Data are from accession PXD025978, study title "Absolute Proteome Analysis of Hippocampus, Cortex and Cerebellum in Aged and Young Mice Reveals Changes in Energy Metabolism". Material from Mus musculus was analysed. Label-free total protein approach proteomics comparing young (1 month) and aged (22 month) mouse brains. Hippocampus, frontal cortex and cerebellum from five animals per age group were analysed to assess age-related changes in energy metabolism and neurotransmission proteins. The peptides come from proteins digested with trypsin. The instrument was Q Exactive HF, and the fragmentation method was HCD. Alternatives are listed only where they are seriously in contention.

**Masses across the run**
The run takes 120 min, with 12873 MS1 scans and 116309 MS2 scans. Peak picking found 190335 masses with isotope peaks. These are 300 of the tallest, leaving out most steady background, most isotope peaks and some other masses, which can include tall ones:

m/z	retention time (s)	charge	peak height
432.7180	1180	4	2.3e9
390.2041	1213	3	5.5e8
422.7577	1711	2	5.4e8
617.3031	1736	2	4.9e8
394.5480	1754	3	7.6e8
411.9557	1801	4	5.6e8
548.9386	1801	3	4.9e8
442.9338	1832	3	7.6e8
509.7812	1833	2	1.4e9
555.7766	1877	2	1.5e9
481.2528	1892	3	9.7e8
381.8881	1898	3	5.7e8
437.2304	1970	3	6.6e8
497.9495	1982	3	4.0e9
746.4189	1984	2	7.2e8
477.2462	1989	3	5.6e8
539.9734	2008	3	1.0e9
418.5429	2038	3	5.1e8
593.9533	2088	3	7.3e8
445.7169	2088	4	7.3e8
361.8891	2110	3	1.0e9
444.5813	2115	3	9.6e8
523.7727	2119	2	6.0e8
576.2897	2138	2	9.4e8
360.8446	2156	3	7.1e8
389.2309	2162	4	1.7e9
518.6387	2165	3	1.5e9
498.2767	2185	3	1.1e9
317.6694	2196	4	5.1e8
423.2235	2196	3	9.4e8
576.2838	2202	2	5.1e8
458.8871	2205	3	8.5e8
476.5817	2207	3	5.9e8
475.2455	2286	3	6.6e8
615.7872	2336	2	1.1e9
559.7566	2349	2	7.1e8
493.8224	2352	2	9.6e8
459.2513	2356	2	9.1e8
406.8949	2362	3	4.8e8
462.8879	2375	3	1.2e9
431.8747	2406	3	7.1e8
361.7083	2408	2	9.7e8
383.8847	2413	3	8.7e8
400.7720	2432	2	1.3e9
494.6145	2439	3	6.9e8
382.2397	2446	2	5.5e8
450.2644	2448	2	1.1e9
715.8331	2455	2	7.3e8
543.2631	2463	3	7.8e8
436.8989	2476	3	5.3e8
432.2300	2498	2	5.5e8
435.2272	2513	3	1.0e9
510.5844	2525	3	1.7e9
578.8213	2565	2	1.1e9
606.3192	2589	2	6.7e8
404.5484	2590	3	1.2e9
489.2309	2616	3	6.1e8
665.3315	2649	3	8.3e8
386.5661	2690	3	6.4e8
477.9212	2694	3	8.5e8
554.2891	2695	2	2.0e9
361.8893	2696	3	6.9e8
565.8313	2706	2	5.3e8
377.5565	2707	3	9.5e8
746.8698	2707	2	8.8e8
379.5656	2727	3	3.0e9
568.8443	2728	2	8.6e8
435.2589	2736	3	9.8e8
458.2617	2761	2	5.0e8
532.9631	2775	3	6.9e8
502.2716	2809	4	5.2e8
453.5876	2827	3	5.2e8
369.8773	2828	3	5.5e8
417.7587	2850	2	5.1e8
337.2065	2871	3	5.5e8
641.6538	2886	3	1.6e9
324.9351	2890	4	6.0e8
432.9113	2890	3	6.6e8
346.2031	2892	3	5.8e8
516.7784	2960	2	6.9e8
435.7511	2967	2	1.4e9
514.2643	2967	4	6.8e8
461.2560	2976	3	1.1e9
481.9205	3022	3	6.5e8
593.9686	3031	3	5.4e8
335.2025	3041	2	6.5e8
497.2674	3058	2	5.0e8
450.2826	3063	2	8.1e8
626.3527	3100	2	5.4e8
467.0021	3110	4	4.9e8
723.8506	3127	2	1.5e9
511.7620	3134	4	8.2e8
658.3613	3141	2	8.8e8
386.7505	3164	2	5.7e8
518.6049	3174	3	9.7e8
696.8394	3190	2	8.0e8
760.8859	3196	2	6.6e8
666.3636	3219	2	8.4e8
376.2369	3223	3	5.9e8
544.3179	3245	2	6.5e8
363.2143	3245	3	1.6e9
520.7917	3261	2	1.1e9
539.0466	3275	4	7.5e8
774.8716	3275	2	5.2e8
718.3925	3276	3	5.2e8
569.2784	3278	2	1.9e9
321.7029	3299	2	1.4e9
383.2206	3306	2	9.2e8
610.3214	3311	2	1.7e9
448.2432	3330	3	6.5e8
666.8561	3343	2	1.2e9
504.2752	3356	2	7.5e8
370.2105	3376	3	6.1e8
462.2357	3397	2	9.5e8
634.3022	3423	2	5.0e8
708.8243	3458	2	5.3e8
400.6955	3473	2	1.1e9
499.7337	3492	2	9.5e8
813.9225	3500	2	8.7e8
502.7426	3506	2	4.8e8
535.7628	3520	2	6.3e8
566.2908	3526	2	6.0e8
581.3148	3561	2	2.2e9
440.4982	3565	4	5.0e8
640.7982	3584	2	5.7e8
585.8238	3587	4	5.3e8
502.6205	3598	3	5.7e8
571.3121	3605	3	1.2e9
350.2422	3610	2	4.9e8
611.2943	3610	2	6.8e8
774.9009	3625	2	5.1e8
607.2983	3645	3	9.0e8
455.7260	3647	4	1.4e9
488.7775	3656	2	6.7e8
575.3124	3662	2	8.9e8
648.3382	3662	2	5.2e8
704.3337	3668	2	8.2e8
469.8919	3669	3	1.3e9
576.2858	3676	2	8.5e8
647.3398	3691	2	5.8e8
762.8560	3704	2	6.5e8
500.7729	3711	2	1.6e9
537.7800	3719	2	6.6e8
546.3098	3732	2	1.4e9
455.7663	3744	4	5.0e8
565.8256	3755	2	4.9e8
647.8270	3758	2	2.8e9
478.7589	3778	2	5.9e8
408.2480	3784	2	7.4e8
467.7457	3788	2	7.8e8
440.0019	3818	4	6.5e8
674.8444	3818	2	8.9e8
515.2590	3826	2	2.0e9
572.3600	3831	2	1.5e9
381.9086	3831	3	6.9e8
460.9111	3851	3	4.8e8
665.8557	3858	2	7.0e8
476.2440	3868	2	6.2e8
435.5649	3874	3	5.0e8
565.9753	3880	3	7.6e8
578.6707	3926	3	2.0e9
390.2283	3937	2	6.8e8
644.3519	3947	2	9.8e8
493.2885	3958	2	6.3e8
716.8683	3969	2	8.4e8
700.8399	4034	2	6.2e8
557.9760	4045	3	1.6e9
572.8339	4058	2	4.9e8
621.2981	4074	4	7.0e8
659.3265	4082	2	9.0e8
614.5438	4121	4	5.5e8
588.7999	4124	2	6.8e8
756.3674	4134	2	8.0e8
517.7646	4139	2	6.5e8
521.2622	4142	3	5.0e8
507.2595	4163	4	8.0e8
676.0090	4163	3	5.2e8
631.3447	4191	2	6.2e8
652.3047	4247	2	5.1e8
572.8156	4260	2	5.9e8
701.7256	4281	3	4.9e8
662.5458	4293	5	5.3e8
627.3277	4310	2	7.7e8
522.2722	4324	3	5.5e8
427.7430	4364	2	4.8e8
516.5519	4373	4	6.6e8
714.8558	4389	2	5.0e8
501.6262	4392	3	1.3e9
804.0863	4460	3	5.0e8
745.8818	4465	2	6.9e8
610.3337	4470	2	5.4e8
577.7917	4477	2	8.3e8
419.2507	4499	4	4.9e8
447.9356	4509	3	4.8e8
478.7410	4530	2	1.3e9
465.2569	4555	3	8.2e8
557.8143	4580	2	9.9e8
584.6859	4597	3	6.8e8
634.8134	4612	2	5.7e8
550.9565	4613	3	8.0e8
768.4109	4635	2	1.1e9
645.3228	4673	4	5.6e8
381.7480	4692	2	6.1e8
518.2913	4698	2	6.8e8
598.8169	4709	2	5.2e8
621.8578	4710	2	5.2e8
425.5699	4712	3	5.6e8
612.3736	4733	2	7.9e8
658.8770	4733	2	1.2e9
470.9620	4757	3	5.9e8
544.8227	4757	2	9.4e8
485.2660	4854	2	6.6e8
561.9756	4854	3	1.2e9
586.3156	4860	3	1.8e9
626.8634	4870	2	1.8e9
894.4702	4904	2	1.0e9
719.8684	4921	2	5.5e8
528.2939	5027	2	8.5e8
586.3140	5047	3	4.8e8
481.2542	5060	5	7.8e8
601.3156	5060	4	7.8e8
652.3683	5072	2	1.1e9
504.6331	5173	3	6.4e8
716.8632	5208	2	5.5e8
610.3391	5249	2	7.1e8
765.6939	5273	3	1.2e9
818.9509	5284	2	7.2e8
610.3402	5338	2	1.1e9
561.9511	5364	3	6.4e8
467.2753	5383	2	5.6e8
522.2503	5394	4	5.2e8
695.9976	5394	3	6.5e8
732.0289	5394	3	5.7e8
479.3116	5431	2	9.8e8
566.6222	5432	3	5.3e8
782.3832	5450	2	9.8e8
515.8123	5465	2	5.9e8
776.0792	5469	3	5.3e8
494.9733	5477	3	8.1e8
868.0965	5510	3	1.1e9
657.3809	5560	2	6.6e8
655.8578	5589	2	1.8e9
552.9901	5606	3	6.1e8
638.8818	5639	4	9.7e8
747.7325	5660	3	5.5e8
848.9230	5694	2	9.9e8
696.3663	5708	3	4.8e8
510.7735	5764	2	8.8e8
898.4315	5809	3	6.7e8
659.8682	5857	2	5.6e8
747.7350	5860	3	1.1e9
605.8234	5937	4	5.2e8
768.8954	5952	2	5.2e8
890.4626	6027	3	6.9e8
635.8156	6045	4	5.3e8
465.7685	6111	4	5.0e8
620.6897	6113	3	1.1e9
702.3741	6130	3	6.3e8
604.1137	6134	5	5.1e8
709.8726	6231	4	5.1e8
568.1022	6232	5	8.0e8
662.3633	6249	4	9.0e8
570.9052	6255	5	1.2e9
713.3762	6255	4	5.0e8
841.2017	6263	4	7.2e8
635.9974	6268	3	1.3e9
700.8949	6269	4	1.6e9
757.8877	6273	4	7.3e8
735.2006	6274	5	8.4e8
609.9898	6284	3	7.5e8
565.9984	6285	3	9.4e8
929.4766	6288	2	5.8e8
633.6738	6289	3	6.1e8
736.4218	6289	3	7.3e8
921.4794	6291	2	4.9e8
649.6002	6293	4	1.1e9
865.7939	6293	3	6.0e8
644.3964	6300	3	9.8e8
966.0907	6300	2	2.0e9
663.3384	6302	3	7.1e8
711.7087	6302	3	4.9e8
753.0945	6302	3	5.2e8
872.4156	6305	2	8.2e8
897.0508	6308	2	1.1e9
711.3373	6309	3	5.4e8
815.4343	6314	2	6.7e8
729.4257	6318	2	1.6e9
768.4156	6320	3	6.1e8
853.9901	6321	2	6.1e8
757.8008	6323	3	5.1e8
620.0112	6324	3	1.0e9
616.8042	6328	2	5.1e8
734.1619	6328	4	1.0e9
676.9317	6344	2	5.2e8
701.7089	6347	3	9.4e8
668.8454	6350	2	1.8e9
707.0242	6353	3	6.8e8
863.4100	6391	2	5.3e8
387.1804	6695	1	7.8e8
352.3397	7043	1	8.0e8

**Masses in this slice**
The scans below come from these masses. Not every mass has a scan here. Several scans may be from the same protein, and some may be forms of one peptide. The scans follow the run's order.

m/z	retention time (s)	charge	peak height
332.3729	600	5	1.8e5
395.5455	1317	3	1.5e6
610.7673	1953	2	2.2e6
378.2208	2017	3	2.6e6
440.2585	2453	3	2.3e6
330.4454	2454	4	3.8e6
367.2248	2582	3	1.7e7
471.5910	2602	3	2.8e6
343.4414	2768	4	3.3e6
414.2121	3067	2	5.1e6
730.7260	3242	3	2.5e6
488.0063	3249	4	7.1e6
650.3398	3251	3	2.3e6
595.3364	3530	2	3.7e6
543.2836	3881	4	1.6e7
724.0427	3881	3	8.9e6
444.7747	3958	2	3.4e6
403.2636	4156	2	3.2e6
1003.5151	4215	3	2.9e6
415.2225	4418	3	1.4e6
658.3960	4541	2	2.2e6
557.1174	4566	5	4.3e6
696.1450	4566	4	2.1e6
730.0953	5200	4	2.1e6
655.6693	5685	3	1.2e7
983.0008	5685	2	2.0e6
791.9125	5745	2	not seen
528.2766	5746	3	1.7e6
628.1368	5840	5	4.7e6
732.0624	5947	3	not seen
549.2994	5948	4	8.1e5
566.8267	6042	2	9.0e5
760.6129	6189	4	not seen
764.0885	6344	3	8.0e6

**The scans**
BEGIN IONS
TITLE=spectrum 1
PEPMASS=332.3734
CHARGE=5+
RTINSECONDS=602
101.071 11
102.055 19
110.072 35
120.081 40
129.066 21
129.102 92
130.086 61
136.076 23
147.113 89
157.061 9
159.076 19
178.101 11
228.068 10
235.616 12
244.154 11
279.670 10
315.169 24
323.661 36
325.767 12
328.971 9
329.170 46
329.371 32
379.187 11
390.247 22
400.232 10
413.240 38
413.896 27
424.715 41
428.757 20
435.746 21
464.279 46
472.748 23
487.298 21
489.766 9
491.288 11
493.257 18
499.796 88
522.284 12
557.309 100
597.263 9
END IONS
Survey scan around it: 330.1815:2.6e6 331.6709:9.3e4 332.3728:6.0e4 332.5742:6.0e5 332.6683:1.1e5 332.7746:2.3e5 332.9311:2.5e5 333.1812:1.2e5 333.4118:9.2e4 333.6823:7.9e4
Fragment annotation: no assignments
Proposed sequence: no peptide assigned

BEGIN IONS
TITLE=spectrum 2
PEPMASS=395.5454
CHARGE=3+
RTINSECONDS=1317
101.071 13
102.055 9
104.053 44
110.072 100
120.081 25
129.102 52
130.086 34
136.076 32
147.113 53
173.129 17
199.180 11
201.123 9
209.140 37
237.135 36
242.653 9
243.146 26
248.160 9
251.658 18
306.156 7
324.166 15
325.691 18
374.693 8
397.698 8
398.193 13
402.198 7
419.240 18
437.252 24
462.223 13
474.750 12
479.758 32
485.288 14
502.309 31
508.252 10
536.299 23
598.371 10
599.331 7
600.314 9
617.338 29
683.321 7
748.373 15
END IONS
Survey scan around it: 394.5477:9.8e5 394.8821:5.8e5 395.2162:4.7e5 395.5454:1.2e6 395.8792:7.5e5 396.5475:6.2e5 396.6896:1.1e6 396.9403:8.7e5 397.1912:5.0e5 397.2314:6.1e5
Fragment annotation: y1 +K (147.113), y4 +QRA (502.309), y4^2 (251.658), y5 +D (617.338), y6 +M (748.373), y6^2 (374.693), y8^2 +SL (474.750), b2 +HV (237.135), b3 +S (324.166), b4 +L (437.252), b6 +MD (683.321), y1-H2O (129.102), y1-NH3 (130.086), y2-NH3 (201.123), y4-NH3 (485.288), y4-NH3^2 (243.146), y5-H2O (599.331), y5-NH3 (600.314), b3-H2O (306.156), b4-H2O (419.240), a2 (209.140), imm. Q (101.071), imm. M (104.053), imm. H (110.072)
Proposed sequence: HVSLMDQRAK
Est. probability: 0.99

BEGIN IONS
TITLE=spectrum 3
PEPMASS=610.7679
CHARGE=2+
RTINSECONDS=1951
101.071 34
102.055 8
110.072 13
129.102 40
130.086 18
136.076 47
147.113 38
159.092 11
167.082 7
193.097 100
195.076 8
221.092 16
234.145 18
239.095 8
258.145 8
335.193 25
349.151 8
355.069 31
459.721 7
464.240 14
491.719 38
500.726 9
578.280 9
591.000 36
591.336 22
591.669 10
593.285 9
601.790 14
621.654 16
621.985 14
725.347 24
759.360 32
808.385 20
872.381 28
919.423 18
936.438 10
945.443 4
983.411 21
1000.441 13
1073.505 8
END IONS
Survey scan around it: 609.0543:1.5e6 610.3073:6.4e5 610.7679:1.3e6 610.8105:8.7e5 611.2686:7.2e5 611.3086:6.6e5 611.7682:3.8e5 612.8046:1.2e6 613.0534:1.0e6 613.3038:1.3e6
Fragment annotation: no assignments
Proposed sequence: no peptide assigned

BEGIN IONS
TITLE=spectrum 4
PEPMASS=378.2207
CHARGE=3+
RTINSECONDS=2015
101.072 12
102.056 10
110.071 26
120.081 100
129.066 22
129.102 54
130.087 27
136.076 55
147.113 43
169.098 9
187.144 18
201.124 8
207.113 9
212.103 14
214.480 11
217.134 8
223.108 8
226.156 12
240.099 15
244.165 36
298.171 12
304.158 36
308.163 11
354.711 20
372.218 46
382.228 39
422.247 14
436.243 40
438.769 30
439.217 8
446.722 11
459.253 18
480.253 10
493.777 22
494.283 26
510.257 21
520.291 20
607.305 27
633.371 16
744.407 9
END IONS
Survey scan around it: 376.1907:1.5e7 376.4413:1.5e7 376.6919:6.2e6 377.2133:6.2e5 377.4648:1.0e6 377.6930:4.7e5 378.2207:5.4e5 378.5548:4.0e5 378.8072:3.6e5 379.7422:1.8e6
Fragment annotation: y1 +K (147.113), y2 +P (244.165), y6^2 (382.228), y7^2 +L (438.769), b8^2 (493.777), y1-H2O (129.102), y1-NH3 (130.087), y2-H2O (226.156), y8-NH3^2 (494.283), b2-NH3 (240.099), b5-H2O^2 (298.171), b6-H2O^2 (354.711), b7-H2O^2 (436.243), a1 (101.072), prec-H2O^3 (372.218), int LS (201.124), int SRIY (520.291), imm. Y (136.076)
Proposed sequence: QQLSRIYPK
Est. probability: 0.99

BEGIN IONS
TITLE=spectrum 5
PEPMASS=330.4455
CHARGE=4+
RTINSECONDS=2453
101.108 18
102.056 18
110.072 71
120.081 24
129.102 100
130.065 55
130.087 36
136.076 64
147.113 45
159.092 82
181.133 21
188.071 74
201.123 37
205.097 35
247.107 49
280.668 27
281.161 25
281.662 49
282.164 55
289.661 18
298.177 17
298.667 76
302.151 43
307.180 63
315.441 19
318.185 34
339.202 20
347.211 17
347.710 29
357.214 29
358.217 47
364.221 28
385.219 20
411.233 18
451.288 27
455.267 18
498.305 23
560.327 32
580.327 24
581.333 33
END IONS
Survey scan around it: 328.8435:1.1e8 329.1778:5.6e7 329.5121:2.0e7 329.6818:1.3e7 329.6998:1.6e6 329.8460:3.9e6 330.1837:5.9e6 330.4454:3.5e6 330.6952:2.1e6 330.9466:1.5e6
Fragment annotation: y1 +K (147.113), y5^2 (318.185), y9^3 (364.221), b3 +DLR (385.219), b4 +L (498.305), b7^2 +SVH (411.233), y1-H2O (129.102), y1-NH3 (130.087), a2 (201.123), imm. K (101.108), imm. H (110.072)
Proposed sequence: DLRLSVHTHLK
Est. probability: 0.99

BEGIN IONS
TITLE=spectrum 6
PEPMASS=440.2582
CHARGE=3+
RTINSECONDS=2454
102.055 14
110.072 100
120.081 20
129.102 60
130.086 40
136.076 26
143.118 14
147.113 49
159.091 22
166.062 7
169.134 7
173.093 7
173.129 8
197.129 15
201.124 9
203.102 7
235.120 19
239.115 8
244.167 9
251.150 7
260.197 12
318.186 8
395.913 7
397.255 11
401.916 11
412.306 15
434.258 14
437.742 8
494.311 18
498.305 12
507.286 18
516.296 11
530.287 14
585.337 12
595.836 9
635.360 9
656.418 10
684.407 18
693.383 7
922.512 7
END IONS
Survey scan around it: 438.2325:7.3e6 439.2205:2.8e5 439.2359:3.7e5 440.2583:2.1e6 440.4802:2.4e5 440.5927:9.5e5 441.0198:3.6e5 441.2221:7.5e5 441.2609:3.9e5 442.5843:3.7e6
The same neutral mass as scan 5, in a different charge state and at about the same time. Recurring here: scan 5's b4, y1 and y5^2.
Fragment annotation: y1 +K (147.113), y2 +L (260.197), y3 +H (397.255), y5 +HT (635.360), y5^2 (318.186), y10^3 (401.916), b4 (498.305), b5 +S (585.337), b6 +V (684.407), b8 +HT (922.512), b9^2 +H (530.287), y1-H2O (129.102), y1-NH3 (130.086), a2 (201.124), prec-H2O^3 (434.258), int HT (239.115), int HL (251.150), imm. H (110.072)
Proposed sequence: DLRLSVHTHLK
Est. probability: 0.99

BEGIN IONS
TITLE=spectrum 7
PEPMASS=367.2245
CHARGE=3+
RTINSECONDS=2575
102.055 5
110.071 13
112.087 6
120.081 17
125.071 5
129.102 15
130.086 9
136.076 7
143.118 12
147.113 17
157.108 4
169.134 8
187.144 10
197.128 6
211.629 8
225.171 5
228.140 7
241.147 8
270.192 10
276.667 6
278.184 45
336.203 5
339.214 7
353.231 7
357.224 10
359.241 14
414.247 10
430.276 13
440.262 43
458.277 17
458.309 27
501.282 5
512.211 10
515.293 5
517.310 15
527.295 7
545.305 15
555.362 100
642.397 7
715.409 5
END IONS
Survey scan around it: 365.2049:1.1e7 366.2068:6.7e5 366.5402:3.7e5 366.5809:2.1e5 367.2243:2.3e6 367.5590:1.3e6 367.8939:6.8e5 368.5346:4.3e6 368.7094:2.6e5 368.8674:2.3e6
Fragment annotation: no assignments
Proposed sequence: unassigned

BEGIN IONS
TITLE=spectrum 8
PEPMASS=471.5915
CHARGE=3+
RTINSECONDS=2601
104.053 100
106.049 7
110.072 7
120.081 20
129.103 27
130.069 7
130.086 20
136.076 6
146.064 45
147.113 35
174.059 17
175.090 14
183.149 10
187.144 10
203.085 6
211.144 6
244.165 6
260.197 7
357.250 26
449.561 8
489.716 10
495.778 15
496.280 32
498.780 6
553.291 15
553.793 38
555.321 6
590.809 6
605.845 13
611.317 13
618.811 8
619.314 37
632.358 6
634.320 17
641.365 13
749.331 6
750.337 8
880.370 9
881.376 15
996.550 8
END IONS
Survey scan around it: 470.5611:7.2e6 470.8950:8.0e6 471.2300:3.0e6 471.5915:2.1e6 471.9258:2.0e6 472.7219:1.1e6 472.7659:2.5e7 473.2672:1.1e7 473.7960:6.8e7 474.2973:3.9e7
Fragment annotation: y1 +K (147.113), y2 +L (260.197), y8 (996.550), y8^2 (498.780), y9^2 +L (555.321), y10^2 +T (605.845), y11^2 +A (641.365), b2 +MA (203.085), y1-H2O (129.103), y1-NH3 (130.086), y11-H2O^2 (632.358), a2 (175.090), imm. M (104.053), imm. Y (136.076)
Proposed sequence: MATLYSRTQTLK
Est. probability: 0.99

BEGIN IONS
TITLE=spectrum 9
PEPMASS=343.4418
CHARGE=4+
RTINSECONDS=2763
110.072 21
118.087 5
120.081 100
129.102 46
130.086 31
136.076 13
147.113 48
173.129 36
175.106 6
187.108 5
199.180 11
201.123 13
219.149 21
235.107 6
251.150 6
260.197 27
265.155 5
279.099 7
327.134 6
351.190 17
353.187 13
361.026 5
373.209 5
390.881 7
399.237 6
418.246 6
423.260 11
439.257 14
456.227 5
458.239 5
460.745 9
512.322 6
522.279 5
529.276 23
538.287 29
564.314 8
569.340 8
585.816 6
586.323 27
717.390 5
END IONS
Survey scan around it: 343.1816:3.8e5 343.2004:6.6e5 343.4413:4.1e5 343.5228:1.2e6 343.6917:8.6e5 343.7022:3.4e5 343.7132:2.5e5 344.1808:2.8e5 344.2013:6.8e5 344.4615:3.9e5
Fragment annotation: y1 +K (147.113), y3 +PE (373.209), y3^2 (187.108), y7^2 (460.745), y8^2 +H (529.276), y8^3 (353.187), y9^2 +L (585.816), y9^3 (390.881), b2 +SL (201.123), b7^2 (418.246), y1-H2O (129.102), y1-NH3 (130.086), a2 (173.129), int HLRD (522.279), imm. H (110.072), imm. Y (136.076)
Proposed sequence: SLLHLRDYPEK
Est. probability: 0.99

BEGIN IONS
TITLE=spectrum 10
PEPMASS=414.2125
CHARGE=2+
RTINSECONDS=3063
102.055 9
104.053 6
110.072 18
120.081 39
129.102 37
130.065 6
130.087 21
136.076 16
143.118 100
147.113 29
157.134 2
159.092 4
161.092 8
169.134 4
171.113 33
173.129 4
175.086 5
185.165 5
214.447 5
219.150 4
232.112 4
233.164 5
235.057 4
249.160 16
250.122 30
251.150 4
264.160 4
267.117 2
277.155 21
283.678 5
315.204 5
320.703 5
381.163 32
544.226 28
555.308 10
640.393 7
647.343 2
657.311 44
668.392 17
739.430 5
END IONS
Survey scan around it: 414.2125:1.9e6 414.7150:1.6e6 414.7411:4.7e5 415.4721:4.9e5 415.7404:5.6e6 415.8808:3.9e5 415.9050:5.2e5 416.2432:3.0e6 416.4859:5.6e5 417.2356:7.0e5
Fragment annotation: y1 +K (147.113), y2 +C (250.122), y3 +M (381.163), y4 +Y (544.226), y5 +L (657.311), b2 +AV (171.113), y1-H2O (129.102), y1-NH3 (130.087), y2-H2O (232.112), a2 (143.118), int MC (235.057), int LY-CO (249.160), int LY (277.155), imm. M (104.053), imm. Y (136.076)
Proposed sequence: AVLYMCK
Est. probability: 0.99

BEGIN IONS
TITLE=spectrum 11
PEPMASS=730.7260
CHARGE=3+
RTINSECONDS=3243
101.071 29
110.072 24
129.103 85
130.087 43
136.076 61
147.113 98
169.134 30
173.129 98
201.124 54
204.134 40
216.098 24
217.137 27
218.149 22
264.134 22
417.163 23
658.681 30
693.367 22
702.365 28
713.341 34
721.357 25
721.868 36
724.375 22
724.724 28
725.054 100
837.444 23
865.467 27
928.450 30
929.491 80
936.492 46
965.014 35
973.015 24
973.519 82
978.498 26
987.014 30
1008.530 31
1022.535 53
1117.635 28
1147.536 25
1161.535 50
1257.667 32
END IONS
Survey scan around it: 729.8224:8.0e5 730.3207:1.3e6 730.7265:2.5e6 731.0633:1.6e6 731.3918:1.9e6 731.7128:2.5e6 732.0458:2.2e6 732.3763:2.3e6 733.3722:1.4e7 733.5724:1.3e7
Fragment annotation: y1 +K (147.113), y2 +A (218.149), y17^2 (973.519), b16^2 (936.492), b17^2 +T (987.014), b18^2 +A (1022.535), y1-H2O (129.103), y1-NH3 (130.087), y2-NH3 (201.124), y17-NH3^2 (965.014), b17-NH3^2 (978.498), a2 (217.137), prec-H2O^3 (724.724), prec-NH3^3 (725.054), int NT (216.098), imm. Q (101.071), imm. H (110.072)
Proposed sequence: LMSEHGVRVQRFFVANTAK
Est. probability: 0.90

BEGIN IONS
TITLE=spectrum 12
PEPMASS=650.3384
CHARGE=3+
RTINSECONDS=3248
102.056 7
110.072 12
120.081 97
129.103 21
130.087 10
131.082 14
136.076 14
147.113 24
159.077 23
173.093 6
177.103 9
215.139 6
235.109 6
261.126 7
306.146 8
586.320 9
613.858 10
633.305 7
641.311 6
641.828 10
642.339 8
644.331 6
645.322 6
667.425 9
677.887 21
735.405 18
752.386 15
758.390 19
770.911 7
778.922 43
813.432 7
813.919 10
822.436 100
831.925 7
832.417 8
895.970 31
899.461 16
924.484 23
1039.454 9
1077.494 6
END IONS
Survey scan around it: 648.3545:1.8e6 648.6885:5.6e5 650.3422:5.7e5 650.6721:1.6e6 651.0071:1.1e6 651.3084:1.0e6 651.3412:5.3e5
Fragment annotation: y1 +K (147.113), y9^2 (613.858), y10^2 +Q (677.887), y11^2 +D (735.405), y12^2 +S (778.922), y13^2 +S (822.436), y14^2 +F (895.970), y15^2 +G (924.484), b2 +TG (159.077), b3 +F (306.146), y1-H2O (129.103), y1-NH3 (130.087), y13-H2O^2 (813.432), y13-NH3^2 (813.919), a2 (131.082), prec-H2O^3 (644.331), int FS (235.109), imm. E (102.056), imm. H (110.072), imm. F (120.081)
Proposed sequence: TGFSSDQIEQLHRRFK
Est. probability: 0.99

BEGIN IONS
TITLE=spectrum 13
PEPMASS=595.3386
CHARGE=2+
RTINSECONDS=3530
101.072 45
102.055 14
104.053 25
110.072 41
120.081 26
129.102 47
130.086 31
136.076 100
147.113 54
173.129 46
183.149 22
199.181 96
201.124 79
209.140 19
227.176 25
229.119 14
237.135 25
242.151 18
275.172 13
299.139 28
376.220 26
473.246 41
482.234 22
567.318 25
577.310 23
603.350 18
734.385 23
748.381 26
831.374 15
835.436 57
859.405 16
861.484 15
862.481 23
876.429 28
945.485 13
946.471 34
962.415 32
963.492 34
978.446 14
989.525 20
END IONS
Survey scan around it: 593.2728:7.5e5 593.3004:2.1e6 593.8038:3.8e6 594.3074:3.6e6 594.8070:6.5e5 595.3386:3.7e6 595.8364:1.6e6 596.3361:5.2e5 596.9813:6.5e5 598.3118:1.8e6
Fragment annotation: y1 +K (147.113), y2 +Q (275.172), y3 +T (376.220), y5 +NL (603.350), y6 +M (734.385), y7 +T (835.436), y8 +Q (963.492), b2 +LL (227.176), y1-H2O (129.102), y1-NH3 (130.086), y8-H2O (945.485), y8-NH3 (946.471), y8-H2O^2 (473.246), a2 (199.181), imm. Q (101.072), imm. M (104.053)
Proposed sequence: LLQTMNLTQK
Est. probability: 0.90

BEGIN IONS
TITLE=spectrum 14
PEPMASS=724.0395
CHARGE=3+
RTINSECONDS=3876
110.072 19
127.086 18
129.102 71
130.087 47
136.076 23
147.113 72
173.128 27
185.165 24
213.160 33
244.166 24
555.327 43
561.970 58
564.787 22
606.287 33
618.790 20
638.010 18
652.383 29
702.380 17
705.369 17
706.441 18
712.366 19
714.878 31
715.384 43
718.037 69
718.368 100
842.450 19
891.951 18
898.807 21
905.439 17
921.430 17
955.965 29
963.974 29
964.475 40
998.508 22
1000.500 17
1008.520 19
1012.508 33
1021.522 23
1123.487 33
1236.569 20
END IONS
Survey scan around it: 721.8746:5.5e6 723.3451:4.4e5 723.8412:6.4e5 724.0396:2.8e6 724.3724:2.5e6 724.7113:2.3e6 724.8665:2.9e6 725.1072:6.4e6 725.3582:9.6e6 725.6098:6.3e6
Fragment annotation: y1 +K (147.113), y17^2 (1008.520), b16^2 (905.439), b17^2 +T (955.965), b18^2 +L (1012.508), y1-H2O (129.102), y1-NH3 (130.087), a2 (127.086), prec-H2O^3 (718.037), prec-NH3^3 (718.368), imm. Y (136.076)
Proposed sequence: GPGQDFRMATLYSRTQTLK
Est. probability: 0.90

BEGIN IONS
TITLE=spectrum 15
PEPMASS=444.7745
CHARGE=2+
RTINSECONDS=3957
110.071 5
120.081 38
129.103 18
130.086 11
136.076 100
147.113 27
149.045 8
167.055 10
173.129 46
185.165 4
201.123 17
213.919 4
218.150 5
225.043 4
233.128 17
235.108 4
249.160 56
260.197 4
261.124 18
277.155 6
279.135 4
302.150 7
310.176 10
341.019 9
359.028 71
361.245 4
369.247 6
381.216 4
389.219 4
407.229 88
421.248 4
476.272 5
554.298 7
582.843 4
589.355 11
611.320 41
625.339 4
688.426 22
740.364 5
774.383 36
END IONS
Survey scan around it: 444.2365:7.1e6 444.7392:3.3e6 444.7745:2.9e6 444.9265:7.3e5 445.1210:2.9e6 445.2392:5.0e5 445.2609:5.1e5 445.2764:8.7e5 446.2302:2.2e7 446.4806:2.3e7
Fragment annotation: y1 +K (147.113), y2 +I (260.197), y4 +SE (476.272), y5 +L (589.355), y6 +V (688.426), b2 +SI (201.123), y1-H2O (129.103), y1-NH3 (130.086), a2 (173.129)
Proposed sequence: SIVLSEIK
Est. probability: 0.85
Competing matches: other, probability 0.15

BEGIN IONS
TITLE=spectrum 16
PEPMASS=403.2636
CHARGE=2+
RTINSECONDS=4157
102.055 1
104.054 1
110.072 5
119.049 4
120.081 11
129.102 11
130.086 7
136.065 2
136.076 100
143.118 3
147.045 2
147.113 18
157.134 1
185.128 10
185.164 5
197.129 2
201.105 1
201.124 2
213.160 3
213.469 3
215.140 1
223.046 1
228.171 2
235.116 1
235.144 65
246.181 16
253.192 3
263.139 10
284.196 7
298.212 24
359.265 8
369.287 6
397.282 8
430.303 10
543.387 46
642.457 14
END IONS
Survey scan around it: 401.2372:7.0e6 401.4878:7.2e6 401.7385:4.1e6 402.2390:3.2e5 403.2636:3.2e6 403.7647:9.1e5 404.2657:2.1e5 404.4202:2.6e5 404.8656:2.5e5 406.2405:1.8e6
Fragment annotation: y1 +K (147.113), y2 +V (246.181), y3 +L (359.265), y4 +A (430.303), y5 +L (543.387), y6 +V (642.457), b2 +YV (263.139), y1-H2O (129.102), y1-NH3 (130.086), y2-H2O (228.171), a2 (235.144), int LA-CO (157.134), int LA (185.128), int VL-CO (185.164), int VL (213.160), int VLA (284.196), int LAL (298.212), int VLAL (397.282), imm. Y (136.076)
Proposed sequence: YVLALVK
Est. probability: 0.95

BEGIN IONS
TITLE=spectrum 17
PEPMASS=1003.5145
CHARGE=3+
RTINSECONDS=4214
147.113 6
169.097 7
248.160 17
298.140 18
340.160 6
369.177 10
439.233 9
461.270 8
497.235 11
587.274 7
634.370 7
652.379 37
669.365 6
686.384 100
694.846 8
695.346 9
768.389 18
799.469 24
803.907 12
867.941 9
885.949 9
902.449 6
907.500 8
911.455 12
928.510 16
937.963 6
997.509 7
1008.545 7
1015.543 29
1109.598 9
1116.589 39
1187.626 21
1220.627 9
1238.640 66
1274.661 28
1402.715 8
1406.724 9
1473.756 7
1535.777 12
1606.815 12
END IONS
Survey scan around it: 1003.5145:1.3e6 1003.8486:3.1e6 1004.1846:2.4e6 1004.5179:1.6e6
Fragment annotation: y1 +K (147.113), y2 +T (248.160), y4 +NV (461.270), y6 +PQ (686.384), y7 +L (799.469), y8 +E (928.510), y9 +S (1015.543), y10 +T (1116.589), y11 +A (1187.626), y12 +S (1274.661), y13 +Q (1402.715), y14 +A (1473.756), y17^2 +PAE (885.949), b6 (652.379), b9 +PSA (907.500), b10 +T (1008.545), b11 +T (1109.598), b12 +E (1238.640), b14 +PA (1406.724), b15 +E (1535.777), b15^2 (768.389), b16 +A (1606.815), b16^2 (803.907), b17^2 +Q (867.941), b18^2 +S (911.455), b4-NH3 (439.233), b6-H2O (634.370), b12-H2O (1220.627), b18-H2O^2 (902.449), b19-H2O^2 (937.963), int PA (169.097), int EPA (298.140), int PQN (340.160), int PAEA (369.177), int PAEAQ (497.235)
Proposed sequence: ERLGPVPSATTEPAEAQSATSELPQNVTK
Est. probability: 0.99

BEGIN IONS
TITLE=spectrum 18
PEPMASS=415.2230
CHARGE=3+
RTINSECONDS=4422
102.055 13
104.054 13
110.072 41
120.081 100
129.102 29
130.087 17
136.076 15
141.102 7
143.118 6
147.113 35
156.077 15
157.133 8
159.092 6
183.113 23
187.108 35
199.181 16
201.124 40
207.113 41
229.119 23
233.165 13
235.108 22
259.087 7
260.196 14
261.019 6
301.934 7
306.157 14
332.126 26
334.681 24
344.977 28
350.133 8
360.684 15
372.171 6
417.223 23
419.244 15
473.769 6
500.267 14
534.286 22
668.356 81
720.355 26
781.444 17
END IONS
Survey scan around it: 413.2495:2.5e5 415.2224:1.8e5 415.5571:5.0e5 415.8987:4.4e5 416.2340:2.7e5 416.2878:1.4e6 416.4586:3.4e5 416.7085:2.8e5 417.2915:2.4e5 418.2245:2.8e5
Fragment annotation: y1 +K (147.113), y4 +HLC (500.267), y6 +PA (668.356), y6^2 (334.681), y7 +L (781.444), b2 +LD (229.119), y1-H2O (129.102), y1-NH3 (130.087), a2 (201.124), int SF-CO (207.113), int SF (235.108), int PAH (306.157), int DSF-H2O (332.126), int DSF (350.133), int LPAH (419.244), imm. H (110.072), imm. F (120.081)
Proposed sequence: LDSFLPAHLCK
Est. probability: 0.99

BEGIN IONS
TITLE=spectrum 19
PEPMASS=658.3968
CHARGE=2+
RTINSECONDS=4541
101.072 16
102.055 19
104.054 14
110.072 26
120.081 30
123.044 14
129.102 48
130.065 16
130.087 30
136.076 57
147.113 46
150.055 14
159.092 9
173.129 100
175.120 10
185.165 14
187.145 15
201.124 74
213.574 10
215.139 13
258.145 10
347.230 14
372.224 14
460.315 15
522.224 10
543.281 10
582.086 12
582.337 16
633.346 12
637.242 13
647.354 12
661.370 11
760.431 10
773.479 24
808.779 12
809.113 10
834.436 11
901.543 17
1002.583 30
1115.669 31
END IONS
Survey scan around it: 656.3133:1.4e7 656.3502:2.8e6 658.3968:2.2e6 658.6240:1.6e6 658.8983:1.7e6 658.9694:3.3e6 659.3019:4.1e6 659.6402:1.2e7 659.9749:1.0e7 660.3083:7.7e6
Fragment annotation: y1 +K (147.113), y3 +TV (347.230), y4 +I (460.315), y7 +EAI (773.479), y8 +Q (901.543), y9 +T (1002.583), y10 +L (1115.669), b2 +TV (201.124), y1-H2O (129.102), y1-NH3 (130.087), a2 (173.129), int LT-CO (187.145), int LT (215.139), imm. Q (101.072), imm. E (102.055)
Proposed sequence: TVLTQEAIITVK
Est. probability: 0.50
Competing matches: TVLTQEALITVK, probability 0.50
The sequence fits with Ile and with Leu.

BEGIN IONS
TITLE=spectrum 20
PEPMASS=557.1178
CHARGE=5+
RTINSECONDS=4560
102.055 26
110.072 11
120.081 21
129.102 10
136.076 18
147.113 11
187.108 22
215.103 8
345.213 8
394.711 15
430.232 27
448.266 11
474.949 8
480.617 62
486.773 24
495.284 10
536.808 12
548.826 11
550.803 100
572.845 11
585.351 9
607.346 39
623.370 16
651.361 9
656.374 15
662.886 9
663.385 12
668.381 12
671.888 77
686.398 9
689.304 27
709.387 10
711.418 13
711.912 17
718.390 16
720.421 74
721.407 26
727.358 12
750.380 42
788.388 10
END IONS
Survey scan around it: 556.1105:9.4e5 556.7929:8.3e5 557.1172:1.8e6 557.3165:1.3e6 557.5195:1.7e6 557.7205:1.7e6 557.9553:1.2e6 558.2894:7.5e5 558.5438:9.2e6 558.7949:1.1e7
Fragment annotation: y1 +K (147.113), y10^2 (572.845), y11^2 +T (623.370), y12^2 +P (671.888), y12^3 (448.266), y13^2 +P (720.421), y13^3 (480.617), b7 (651.361), b8^2 +H (394.711), b9^2 +A (430.232), b10^2 +L (486.773), b11^2 +Q (550.803), b12^2 +L (607.346), y1-H2O (129.102), y12-H2O^2 (662.886), y12-NH3^2 (663.385), y13-H2O^2 (711.418), y13-NH3^2 (711.912), imm. E (102.055), imm. H (110.072)
Proposed sequence: (+42.01)-AGARPGVHALQLEPPTVVETLRRGSK
Est. probability: 0.90

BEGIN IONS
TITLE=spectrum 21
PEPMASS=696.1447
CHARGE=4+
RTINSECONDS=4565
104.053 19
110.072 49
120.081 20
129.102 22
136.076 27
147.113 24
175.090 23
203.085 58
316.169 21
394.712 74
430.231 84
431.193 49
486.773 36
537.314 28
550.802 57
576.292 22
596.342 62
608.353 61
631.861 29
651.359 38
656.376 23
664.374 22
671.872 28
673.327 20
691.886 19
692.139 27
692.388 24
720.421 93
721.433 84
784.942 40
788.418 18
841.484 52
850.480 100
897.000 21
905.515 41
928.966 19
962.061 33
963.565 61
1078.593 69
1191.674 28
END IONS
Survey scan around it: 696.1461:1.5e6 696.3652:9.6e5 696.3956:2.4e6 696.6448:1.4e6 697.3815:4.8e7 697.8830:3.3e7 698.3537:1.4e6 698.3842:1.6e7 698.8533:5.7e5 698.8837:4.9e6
Same neutral mass as scan 20, at another charge and at about the same time. The peaks in common include that scan's b7, b8^2, b9^2, b10^2, b11^2, y1 and y13^2.
Fragment annotation: y1 +K (147.113), y13^2 (720.421), y14^2 +E (784.942), y15^2 +L (841.484), y16^2 +Q (905.515), y17^2 +L (962.061), b7 (651.359), b8 +H (788.418), b8^2 (394.712), b9^2 +A (430.231), b10^2 +L (486.773), b11^2 +Q (550.802), b13^2 +LE (671.872), y1-H2O (129.102), y16-NH3^2 (897.000), prec-NH3^4 (691.886), imm. H (110.072), prec-NH3^4+i (692.139), prec-NH3^4+2i (692.388)
Proposed sequence: (+42.01)-AGARPGVHALQLEPPTVVETLRRGSK
Est. probability: 0.90

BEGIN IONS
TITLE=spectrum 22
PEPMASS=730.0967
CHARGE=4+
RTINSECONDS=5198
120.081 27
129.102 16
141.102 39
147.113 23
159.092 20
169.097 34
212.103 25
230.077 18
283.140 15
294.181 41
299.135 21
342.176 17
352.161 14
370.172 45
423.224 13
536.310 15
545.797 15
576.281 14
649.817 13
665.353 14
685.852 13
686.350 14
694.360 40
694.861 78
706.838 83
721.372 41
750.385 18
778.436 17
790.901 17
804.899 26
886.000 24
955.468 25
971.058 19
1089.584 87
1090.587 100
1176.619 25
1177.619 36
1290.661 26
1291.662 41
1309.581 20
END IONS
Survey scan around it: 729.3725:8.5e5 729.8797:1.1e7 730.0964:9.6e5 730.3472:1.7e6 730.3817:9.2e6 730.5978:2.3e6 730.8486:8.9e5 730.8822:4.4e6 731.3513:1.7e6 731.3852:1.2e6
Fragment annotation: y1 +K (147.113), y6 (750.385), y10 (1309.581), b10^2 (576.281), b11^2 +F (649.817), b12^2 +N (706.838), b14^2 +PV (804.899), y1-H2O (129.102), imm. F (120.081), imm. W (159.092)
Proposed sequence: YRTRTSQGNSFNPVWDEEPFDFPK
Est. probability: 0.90

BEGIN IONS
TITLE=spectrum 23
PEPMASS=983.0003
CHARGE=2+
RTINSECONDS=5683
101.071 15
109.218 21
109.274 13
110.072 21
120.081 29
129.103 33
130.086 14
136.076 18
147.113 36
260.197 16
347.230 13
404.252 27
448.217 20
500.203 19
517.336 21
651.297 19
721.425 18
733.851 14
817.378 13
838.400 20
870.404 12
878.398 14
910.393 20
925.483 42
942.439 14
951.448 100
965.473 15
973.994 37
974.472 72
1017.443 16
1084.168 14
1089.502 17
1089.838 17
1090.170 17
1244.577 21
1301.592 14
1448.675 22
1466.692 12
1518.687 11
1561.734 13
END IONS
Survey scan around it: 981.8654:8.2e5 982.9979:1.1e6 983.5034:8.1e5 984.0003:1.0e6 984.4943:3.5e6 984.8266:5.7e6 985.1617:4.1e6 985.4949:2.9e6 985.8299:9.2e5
Fragment annotation: y1 +K (147.113), y2 +L (260.197), y3 +S (347.230), y4 +G (404.252), y5 +L (517.336), y7 +GF (721.425), y17^2 (925.483), b9 (1017.443), b11 +NL (1244.577), b12 +G (1301.592), b12^2 (651.297), b13 +F (1448.675), b14 +L (1561.734), y1-H2O (129.103), y1-NH3 (130.086), prec-H2O^2 (973.994), prec-NH3^2 (974.472), imm. Q (101.071), imm. F (120.081)
Proposed sequence: DSQAQRMAENLGFLGSLK
Est. probability: 0.99

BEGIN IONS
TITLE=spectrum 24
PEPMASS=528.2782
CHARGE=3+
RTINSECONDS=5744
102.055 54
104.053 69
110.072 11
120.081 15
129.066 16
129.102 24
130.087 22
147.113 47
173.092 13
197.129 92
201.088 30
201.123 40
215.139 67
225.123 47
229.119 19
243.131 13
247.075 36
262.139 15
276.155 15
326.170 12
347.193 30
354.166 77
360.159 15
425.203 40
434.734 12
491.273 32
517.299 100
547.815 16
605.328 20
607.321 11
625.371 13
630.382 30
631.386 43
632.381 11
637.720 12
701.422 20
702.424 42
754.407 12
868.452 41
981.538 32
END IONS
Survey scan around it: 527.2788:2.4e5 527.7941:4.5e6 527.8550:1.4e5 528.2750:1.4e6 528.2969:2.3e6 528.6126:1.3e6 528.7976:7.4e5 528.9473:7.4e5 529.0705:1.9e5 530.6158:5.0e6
Fragment annotation: y1 +K (147.113), y2 +D (262.139), y5 +HLL (625.371), y6 +E (754.407), y7 +N (868.452), y7^2 (434.734), y8 +L (981.538), y8^2 (491.273), y9^2 +I (547.815), y10^2 +D (605.328), b2 +EI (243.131), y1-H2O (129.102), y1-NH3 (130.087), b2-H2O (225.123), a1 (102.055), a2 (215.139), int DI-CO (201.123), int DI (229.119), int MD (247.075), int IMD (360.159), imm. M (104.053), imm. H (110.072)
Proposed sequence: EIMDILNEHLLDK
Est. probability: 0.99

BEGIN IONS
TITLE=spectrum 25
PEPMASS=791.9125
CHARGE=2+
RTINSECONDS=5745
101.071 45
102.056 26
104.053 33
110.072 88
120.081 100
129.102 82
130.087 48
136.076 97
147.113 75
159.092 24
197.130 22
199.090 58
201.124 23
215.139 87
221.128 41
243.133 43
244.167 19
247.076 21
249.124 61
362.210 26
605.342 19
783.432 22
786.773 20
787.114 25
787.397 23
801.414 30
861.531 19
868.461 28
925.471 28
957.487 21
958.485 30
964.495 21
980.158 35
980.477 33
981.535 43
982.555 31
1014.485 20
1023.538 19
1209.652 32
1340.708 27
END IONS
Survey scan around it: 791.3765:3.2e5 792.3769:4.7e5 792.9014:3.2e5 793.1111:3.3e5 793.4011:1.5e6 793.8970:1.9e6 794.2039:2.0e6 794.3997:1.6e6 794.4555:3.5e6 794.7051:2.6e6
The same neutral mass as scan 24, at another charge and at about the same time. Recurring here: scan 24's b2, y1, y7 and y8.
Fragment annotation: y1 +K (147.113), y7 (868.461), y8 +L (981.535), y10 +DI (1209.652), y11 +M (1340.708), b2 +EI (243.133), y1-H2O (129.102), y1-NH3 (130.087), y8-NH3 (964.495), a1 (102.056), a2 (215.139), imm. M (104.053), imm. H (110.072)
Proposed sequence: EIMDILNEHLLDK
Est. probability: 0.90

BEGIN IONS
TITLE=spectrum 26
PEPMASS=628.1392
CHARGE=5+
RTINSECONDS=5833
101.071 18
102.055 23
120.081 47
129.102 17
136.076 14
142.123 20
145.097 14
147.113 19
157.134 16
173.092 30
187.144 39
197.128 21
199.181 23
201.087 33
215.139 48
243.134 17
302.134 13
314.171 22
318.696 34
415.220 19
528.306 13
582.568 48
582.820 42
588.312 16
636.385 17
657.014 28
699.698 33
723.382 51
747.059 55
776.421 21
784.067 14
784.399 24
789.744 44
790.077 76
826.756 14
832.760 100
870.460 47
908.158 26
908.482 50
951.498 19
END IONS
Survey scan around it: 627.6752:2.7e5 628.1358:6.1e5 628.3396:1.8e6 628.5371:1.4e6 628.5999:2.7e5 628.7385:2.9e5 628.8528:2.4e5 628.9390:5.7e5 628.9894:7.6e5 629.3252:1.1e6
Fragment annotation: no assignments
Proposed sequence: unassigned

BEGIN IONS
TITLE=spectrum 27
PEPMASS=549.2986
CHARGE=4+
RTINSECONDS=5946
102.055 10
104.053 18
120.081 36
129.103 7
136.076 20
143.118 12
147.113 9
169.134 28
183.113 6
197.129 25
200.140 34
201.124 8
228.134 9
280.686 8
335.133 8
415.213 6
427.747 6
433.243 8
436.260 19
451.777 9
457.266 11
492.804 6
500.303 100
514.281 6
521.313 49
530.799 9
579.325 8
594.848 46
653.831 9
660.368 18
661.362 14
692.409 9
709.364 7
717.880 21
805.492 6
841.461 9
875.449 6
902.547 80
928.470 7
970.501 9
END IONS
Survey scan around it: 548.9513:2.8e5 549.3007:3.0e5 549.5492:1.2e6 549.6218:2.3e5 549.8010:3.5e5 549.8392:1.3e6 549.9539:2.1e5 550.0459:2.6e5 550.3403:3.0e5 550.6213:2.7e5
Fragment annotation: y1 +K (147.113), y4^2 +TRR (280.686), y7^2 +PVD (436.260), y8^2 +L (492.804), y9^2 +G (521.313), y10^2 +F (594.848), y11^2 +M (660.368), y12^2 +D (717.880), b4 (433.243), b6 +VE (661.362), b8 +VD (875.449), y7-NH3^2 (427.747), y12-NH3^2 (709.364), a2 (129.103), int PV-CO (169.134), int PV (197.129), imm. E (102.055), imm. M (104.053), imm. F (120.081), imm. Y (136.076)
Proposed sequence: VGIYVEVDMFGLPVDTRRK
Est. probability: 0.99
Probably co-isolated: NIYGNIEDLVVHMK/3 at m/z 548.95, with b2 (228.134), y3 (415.213), y4 (514.281), y7 (841.461), y8 (970.501)

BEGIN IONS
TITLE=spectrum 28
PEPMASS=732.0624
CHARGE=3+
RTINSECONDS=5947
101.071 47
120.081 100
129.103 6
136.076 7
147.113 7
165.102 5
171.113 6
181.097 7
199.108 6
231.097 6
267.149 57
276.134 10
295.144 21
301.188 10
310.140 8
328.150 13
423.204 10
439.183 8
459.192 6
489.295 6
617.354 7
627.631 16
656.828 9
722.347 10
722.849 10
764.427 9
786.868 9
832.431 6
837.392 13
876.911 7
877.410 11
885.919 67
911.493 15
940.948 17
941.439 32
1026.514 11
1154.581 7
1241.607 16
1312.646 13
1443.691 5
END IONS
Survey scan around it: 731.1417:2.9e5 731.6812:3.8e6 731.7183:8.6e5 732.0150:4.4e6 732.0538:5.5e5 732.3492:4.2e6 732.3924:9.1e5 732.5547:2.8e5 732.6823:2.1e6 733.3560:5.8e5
Fragment annotation: y1 +K (147.113), a2 (129.103), imm. F (120.081), imm. Y (136.076)
Proposed sequence: VGIYVEVDMFGLPVDTRRK
Est. probability: 0.60
Competing matches: other, probability 0.40
Probably co-isolated: FFQPTEMASQDFFQRWK/3 at m/z 731.68, with b2 (295.144), b3 (423.204), y3 (489.295), y4 (617.354), y6 (911.493), y7 (1026.514), y8 (1154.581), y9 (1241.607), y10 (1312.646), y11 (1443.691)

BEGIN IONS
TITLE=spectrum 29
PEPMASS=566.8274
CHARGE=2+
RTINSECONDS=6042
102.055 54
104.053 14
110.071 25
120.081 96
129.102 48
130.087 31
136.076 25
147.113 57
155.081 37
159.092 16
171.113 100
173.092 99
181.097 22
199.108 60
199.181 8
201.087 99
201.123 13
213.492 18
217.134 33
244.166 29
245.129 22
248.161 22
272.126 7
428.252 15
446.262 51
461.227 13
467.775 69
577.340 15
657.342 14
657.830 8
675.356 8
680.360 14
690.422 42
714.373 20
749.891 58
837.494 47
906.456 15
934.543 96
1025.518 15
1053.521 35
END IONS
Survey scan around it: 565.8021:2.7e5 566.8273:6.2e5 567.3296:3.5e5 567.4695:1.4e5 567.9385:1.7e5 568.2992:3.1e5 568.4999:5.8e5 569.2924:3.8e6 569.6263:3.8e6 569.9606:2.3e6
Fragment annotation: y1 +K (147.113), y5 (577.340), y6 +L (690.422), y7 +F (837.494), y8 +P (934.543), y8^2 (467.775), b2 +PT (199.108), y1-H2O (129.102), y1-NH3 (130.087), b2-H2O (181.097), a2 (171.113), int PF-CO (217.134), int PF (245.129), int PFLCLT (675.356), imm. F (120.081)
Proposed sequence: PTPFLCLTLK
Est. probability: 0.99

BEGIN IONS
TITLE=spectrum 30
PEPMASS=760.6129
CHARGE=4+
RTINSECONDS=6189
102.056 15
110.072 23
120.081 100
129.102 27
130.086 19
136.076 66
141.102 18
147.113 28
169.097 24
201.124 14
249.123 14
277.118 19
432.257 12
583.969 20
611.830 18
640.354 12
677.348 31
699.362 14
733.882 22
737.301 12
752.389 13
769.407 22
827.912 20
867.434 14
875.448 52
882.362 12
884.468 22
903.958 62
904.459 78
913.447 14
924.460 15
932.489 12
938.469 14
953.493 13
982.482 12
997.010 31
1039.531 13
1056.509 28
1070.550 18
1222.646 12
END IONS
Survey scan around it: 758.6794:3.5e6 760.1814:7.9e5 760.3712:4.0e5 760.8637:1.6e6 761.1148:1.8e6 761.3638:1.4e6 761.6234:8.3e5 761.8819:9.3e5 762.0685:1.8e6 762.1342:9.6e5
Fragment annotation: y1 +K (147.113), y3 +RE (432.257), y5 +AH (640.354), y10 (1222.646), y10^2 (611.830), y11^2 +M (677.348), y13^2 +AL (769.407), y15^2 +PD (875.448), y15^3 (583.969), y16^2 +G (903.958), y17^2 +V (953.493), y18^2 +S (997.010), y19^2 +F (1070.550), b2 +EF (277.118), y1-H2O (129.102), y1-NH3 (130.086), a1 (102.056), a2 (249.123), imm. H (110.072), imm. F (120.081), imm. Y (136.076), y16^2+i (904.459)
Proposed sequence: EFTMNNYFSVGPDALMALNFHAHREK
Est. probability: 0.99

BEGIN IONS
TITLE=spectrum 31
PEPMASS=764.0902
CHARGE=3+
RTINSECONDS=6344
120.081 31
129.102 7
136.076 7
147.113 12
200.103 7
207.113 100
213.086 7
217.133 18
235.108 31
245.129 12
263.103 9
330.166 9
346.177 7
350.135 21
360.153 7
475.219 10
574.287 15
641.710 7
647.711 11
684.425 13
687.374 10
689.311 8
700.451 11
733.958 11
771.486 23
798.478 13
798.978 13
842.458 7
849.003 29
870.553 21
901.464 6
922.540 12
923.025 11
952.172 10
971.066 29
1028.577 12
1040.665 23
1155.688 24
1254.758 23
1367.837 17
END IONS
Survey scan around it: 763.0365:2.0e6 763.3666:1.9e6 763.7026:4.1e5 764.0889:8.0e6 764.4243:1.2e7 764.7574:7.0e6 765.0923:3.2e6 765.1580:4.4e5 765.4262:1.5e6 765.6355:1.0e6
Fragment annotation: y1 +K (147.113), y6 (700.451), y7 +A (771.486), y8 +V (870.553), y10 +GI (1040.665), y11 +D (1155.688), y12 +V (1254.758), y13 +I (1367.837), y13^2 (684.425), y14^2 +V (733.958), y15^2 +E (798.478), y16^2 +T (849.003), y17^2 +F (922.540), y18^2 +P (971.066), y18^3 (647.711), y19^2 +D (1028.577), b2 +SF (235.108), b3 +D (350.135), y1-H2O (129.102), a2 (207.113), int DP (213.086), int PF-CO (217.133), int PF (245.129), int FD (263.103), int TEV (330.166), int PFT (346.177), int FDP (360.153), int PFTE (475.219), int PFTEV (574.287), int PFTEVI (687.374), imm. F (120.081), y15^2+i (798.978)
Proposed sequence: SFDPFTEVIVDGIVANALRVK
Est. probability: 0.99

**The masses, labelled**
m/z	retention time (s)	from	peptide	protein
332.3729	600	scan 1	unknown	-
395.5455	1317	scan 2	HVSLMDQRAK	Plcb3
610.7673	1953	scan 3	unknown	-
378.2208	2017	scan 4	QQLSRIYPK	Plcb3
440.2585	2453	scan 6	DLRLSVHTHLK	Washc4
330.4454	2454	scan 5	DLRLSVHTHLK	Washc4
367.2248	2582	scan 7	unknown	-
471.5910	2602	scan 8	MATLYSRTQTLK	Ptgds
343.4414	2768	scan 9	SLLHLRDYPEK	Agpat4
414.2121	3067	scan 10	AVLYMCK	Ptgds
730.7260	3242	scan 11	LMSEHGVRVQRFFVANTAK	Suclg2
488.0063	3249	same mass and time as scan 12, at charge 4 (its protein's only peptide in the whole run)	TGFSSDQIEQLHRRFK	Tesc (rests on one peptide)
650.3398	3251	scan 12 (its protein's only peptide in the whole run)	TGFSSDQIEQLHRRFK	Tesc (rests on one peptide)
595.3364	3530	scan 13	LLQTMNLTQK	Washc4
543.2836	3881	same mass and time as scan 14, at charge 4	GPGQDFRMATLYSRTQTLK	Ptgds
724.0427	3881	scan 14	GPGQDFRMATLYSRTQTLK	Ptgds
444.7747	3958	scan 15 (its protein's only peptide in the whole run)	SIVLSEIK	Uncharacterized protein (Q3UTM9) (rests on one peptide)
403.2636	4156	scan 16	YVLALVK	Rbm26
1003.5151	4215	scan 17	ERLGPVPSATTEPAEAQSATSELPQNVTK	Rbm26
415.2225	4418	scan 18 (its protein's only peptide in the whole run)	LDSFLPAHLCK	Frmd8 (rests on one peptide)
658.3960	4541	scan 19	TVLTQEAIITVK (I or L uncertain)	Prelid3a (or a close relative)
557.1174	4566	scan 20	(+42.01)-AGARPGVHALQLEPPTVVETLRRGSK	Plcb3
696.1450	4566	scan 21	(+42.01)-AGARPGVHALQLEPPTVVETLRRGSK	Plcb3
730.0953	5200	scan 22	YRTRTSQGNSFNPVWDEEPFDFPK	Plcb3
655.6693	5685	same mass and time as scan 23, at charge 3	DSQAQRMAENLGFLGSLK	Suclg2
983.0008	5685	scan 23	DSQAQRMAENLGFLGSLK	Suclg2
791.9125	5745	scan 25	EIMDILNEHLLDK	Washc4
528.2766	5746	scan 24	EIMDILNEHLLDK	Washc4
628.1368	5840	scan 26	unknown	-
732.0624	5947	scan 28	VGIYVEVDMFGLPVDTRRK (uncertain)	Plcb3, if the peptide is right
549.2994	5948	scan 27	VGIYVEVDMFGLPVDTRRK	Plcb3
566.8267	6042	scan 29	PTPFLCLTLK	Prpf38a
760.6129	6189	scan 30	EFTMNNYFSVGPDALMALNFHAHREK	Dgke
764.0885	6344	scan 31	SFDPFTEVIVDGIVANALRVK	Plcb3

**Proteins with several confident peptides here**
- Scans 2, 4, 20, 21, 22, 27 and 31: 6 peptides of 1-phosphatidylinositol 4,5-bisphosphate phosphodiesterase beta-3 (Plcb3, P51432). These scans cover residues 2-27, 643-651, 712-732, 744-786 and 866-875 of its 1234 residues. Scan 28 may belong here too.
- Scans 5, 6, 13, 24 and 25: 3 peptides of WASH complex subunit 4 (Washc4, Q3UMB9). These scans cover residues 663-675, 683-693 and 1102-1111 of its 1173 residues.
- Scans 8, 10 and 14: 3 peptides of Prostaglandin-H2 D-isomerase (Ptgds, O09114). These scans cover residues 60-66 and 138-156 of its 189 residues.
- Scans 11 and 23: 2 peptides of Succinate--CoA ligase [GDP-forming] subunit beta, mitochondrial (Suclg2, Q9Z2I8). These scans cover residues 49-67 and 202-219 of its 433 residues.
- Scans 16 and 17: 2 peptides of RNA-binding protein 26 (Rbm26, Q6NZN0). These scans cover residues 35-41 and 643-671 of its 1012 residues.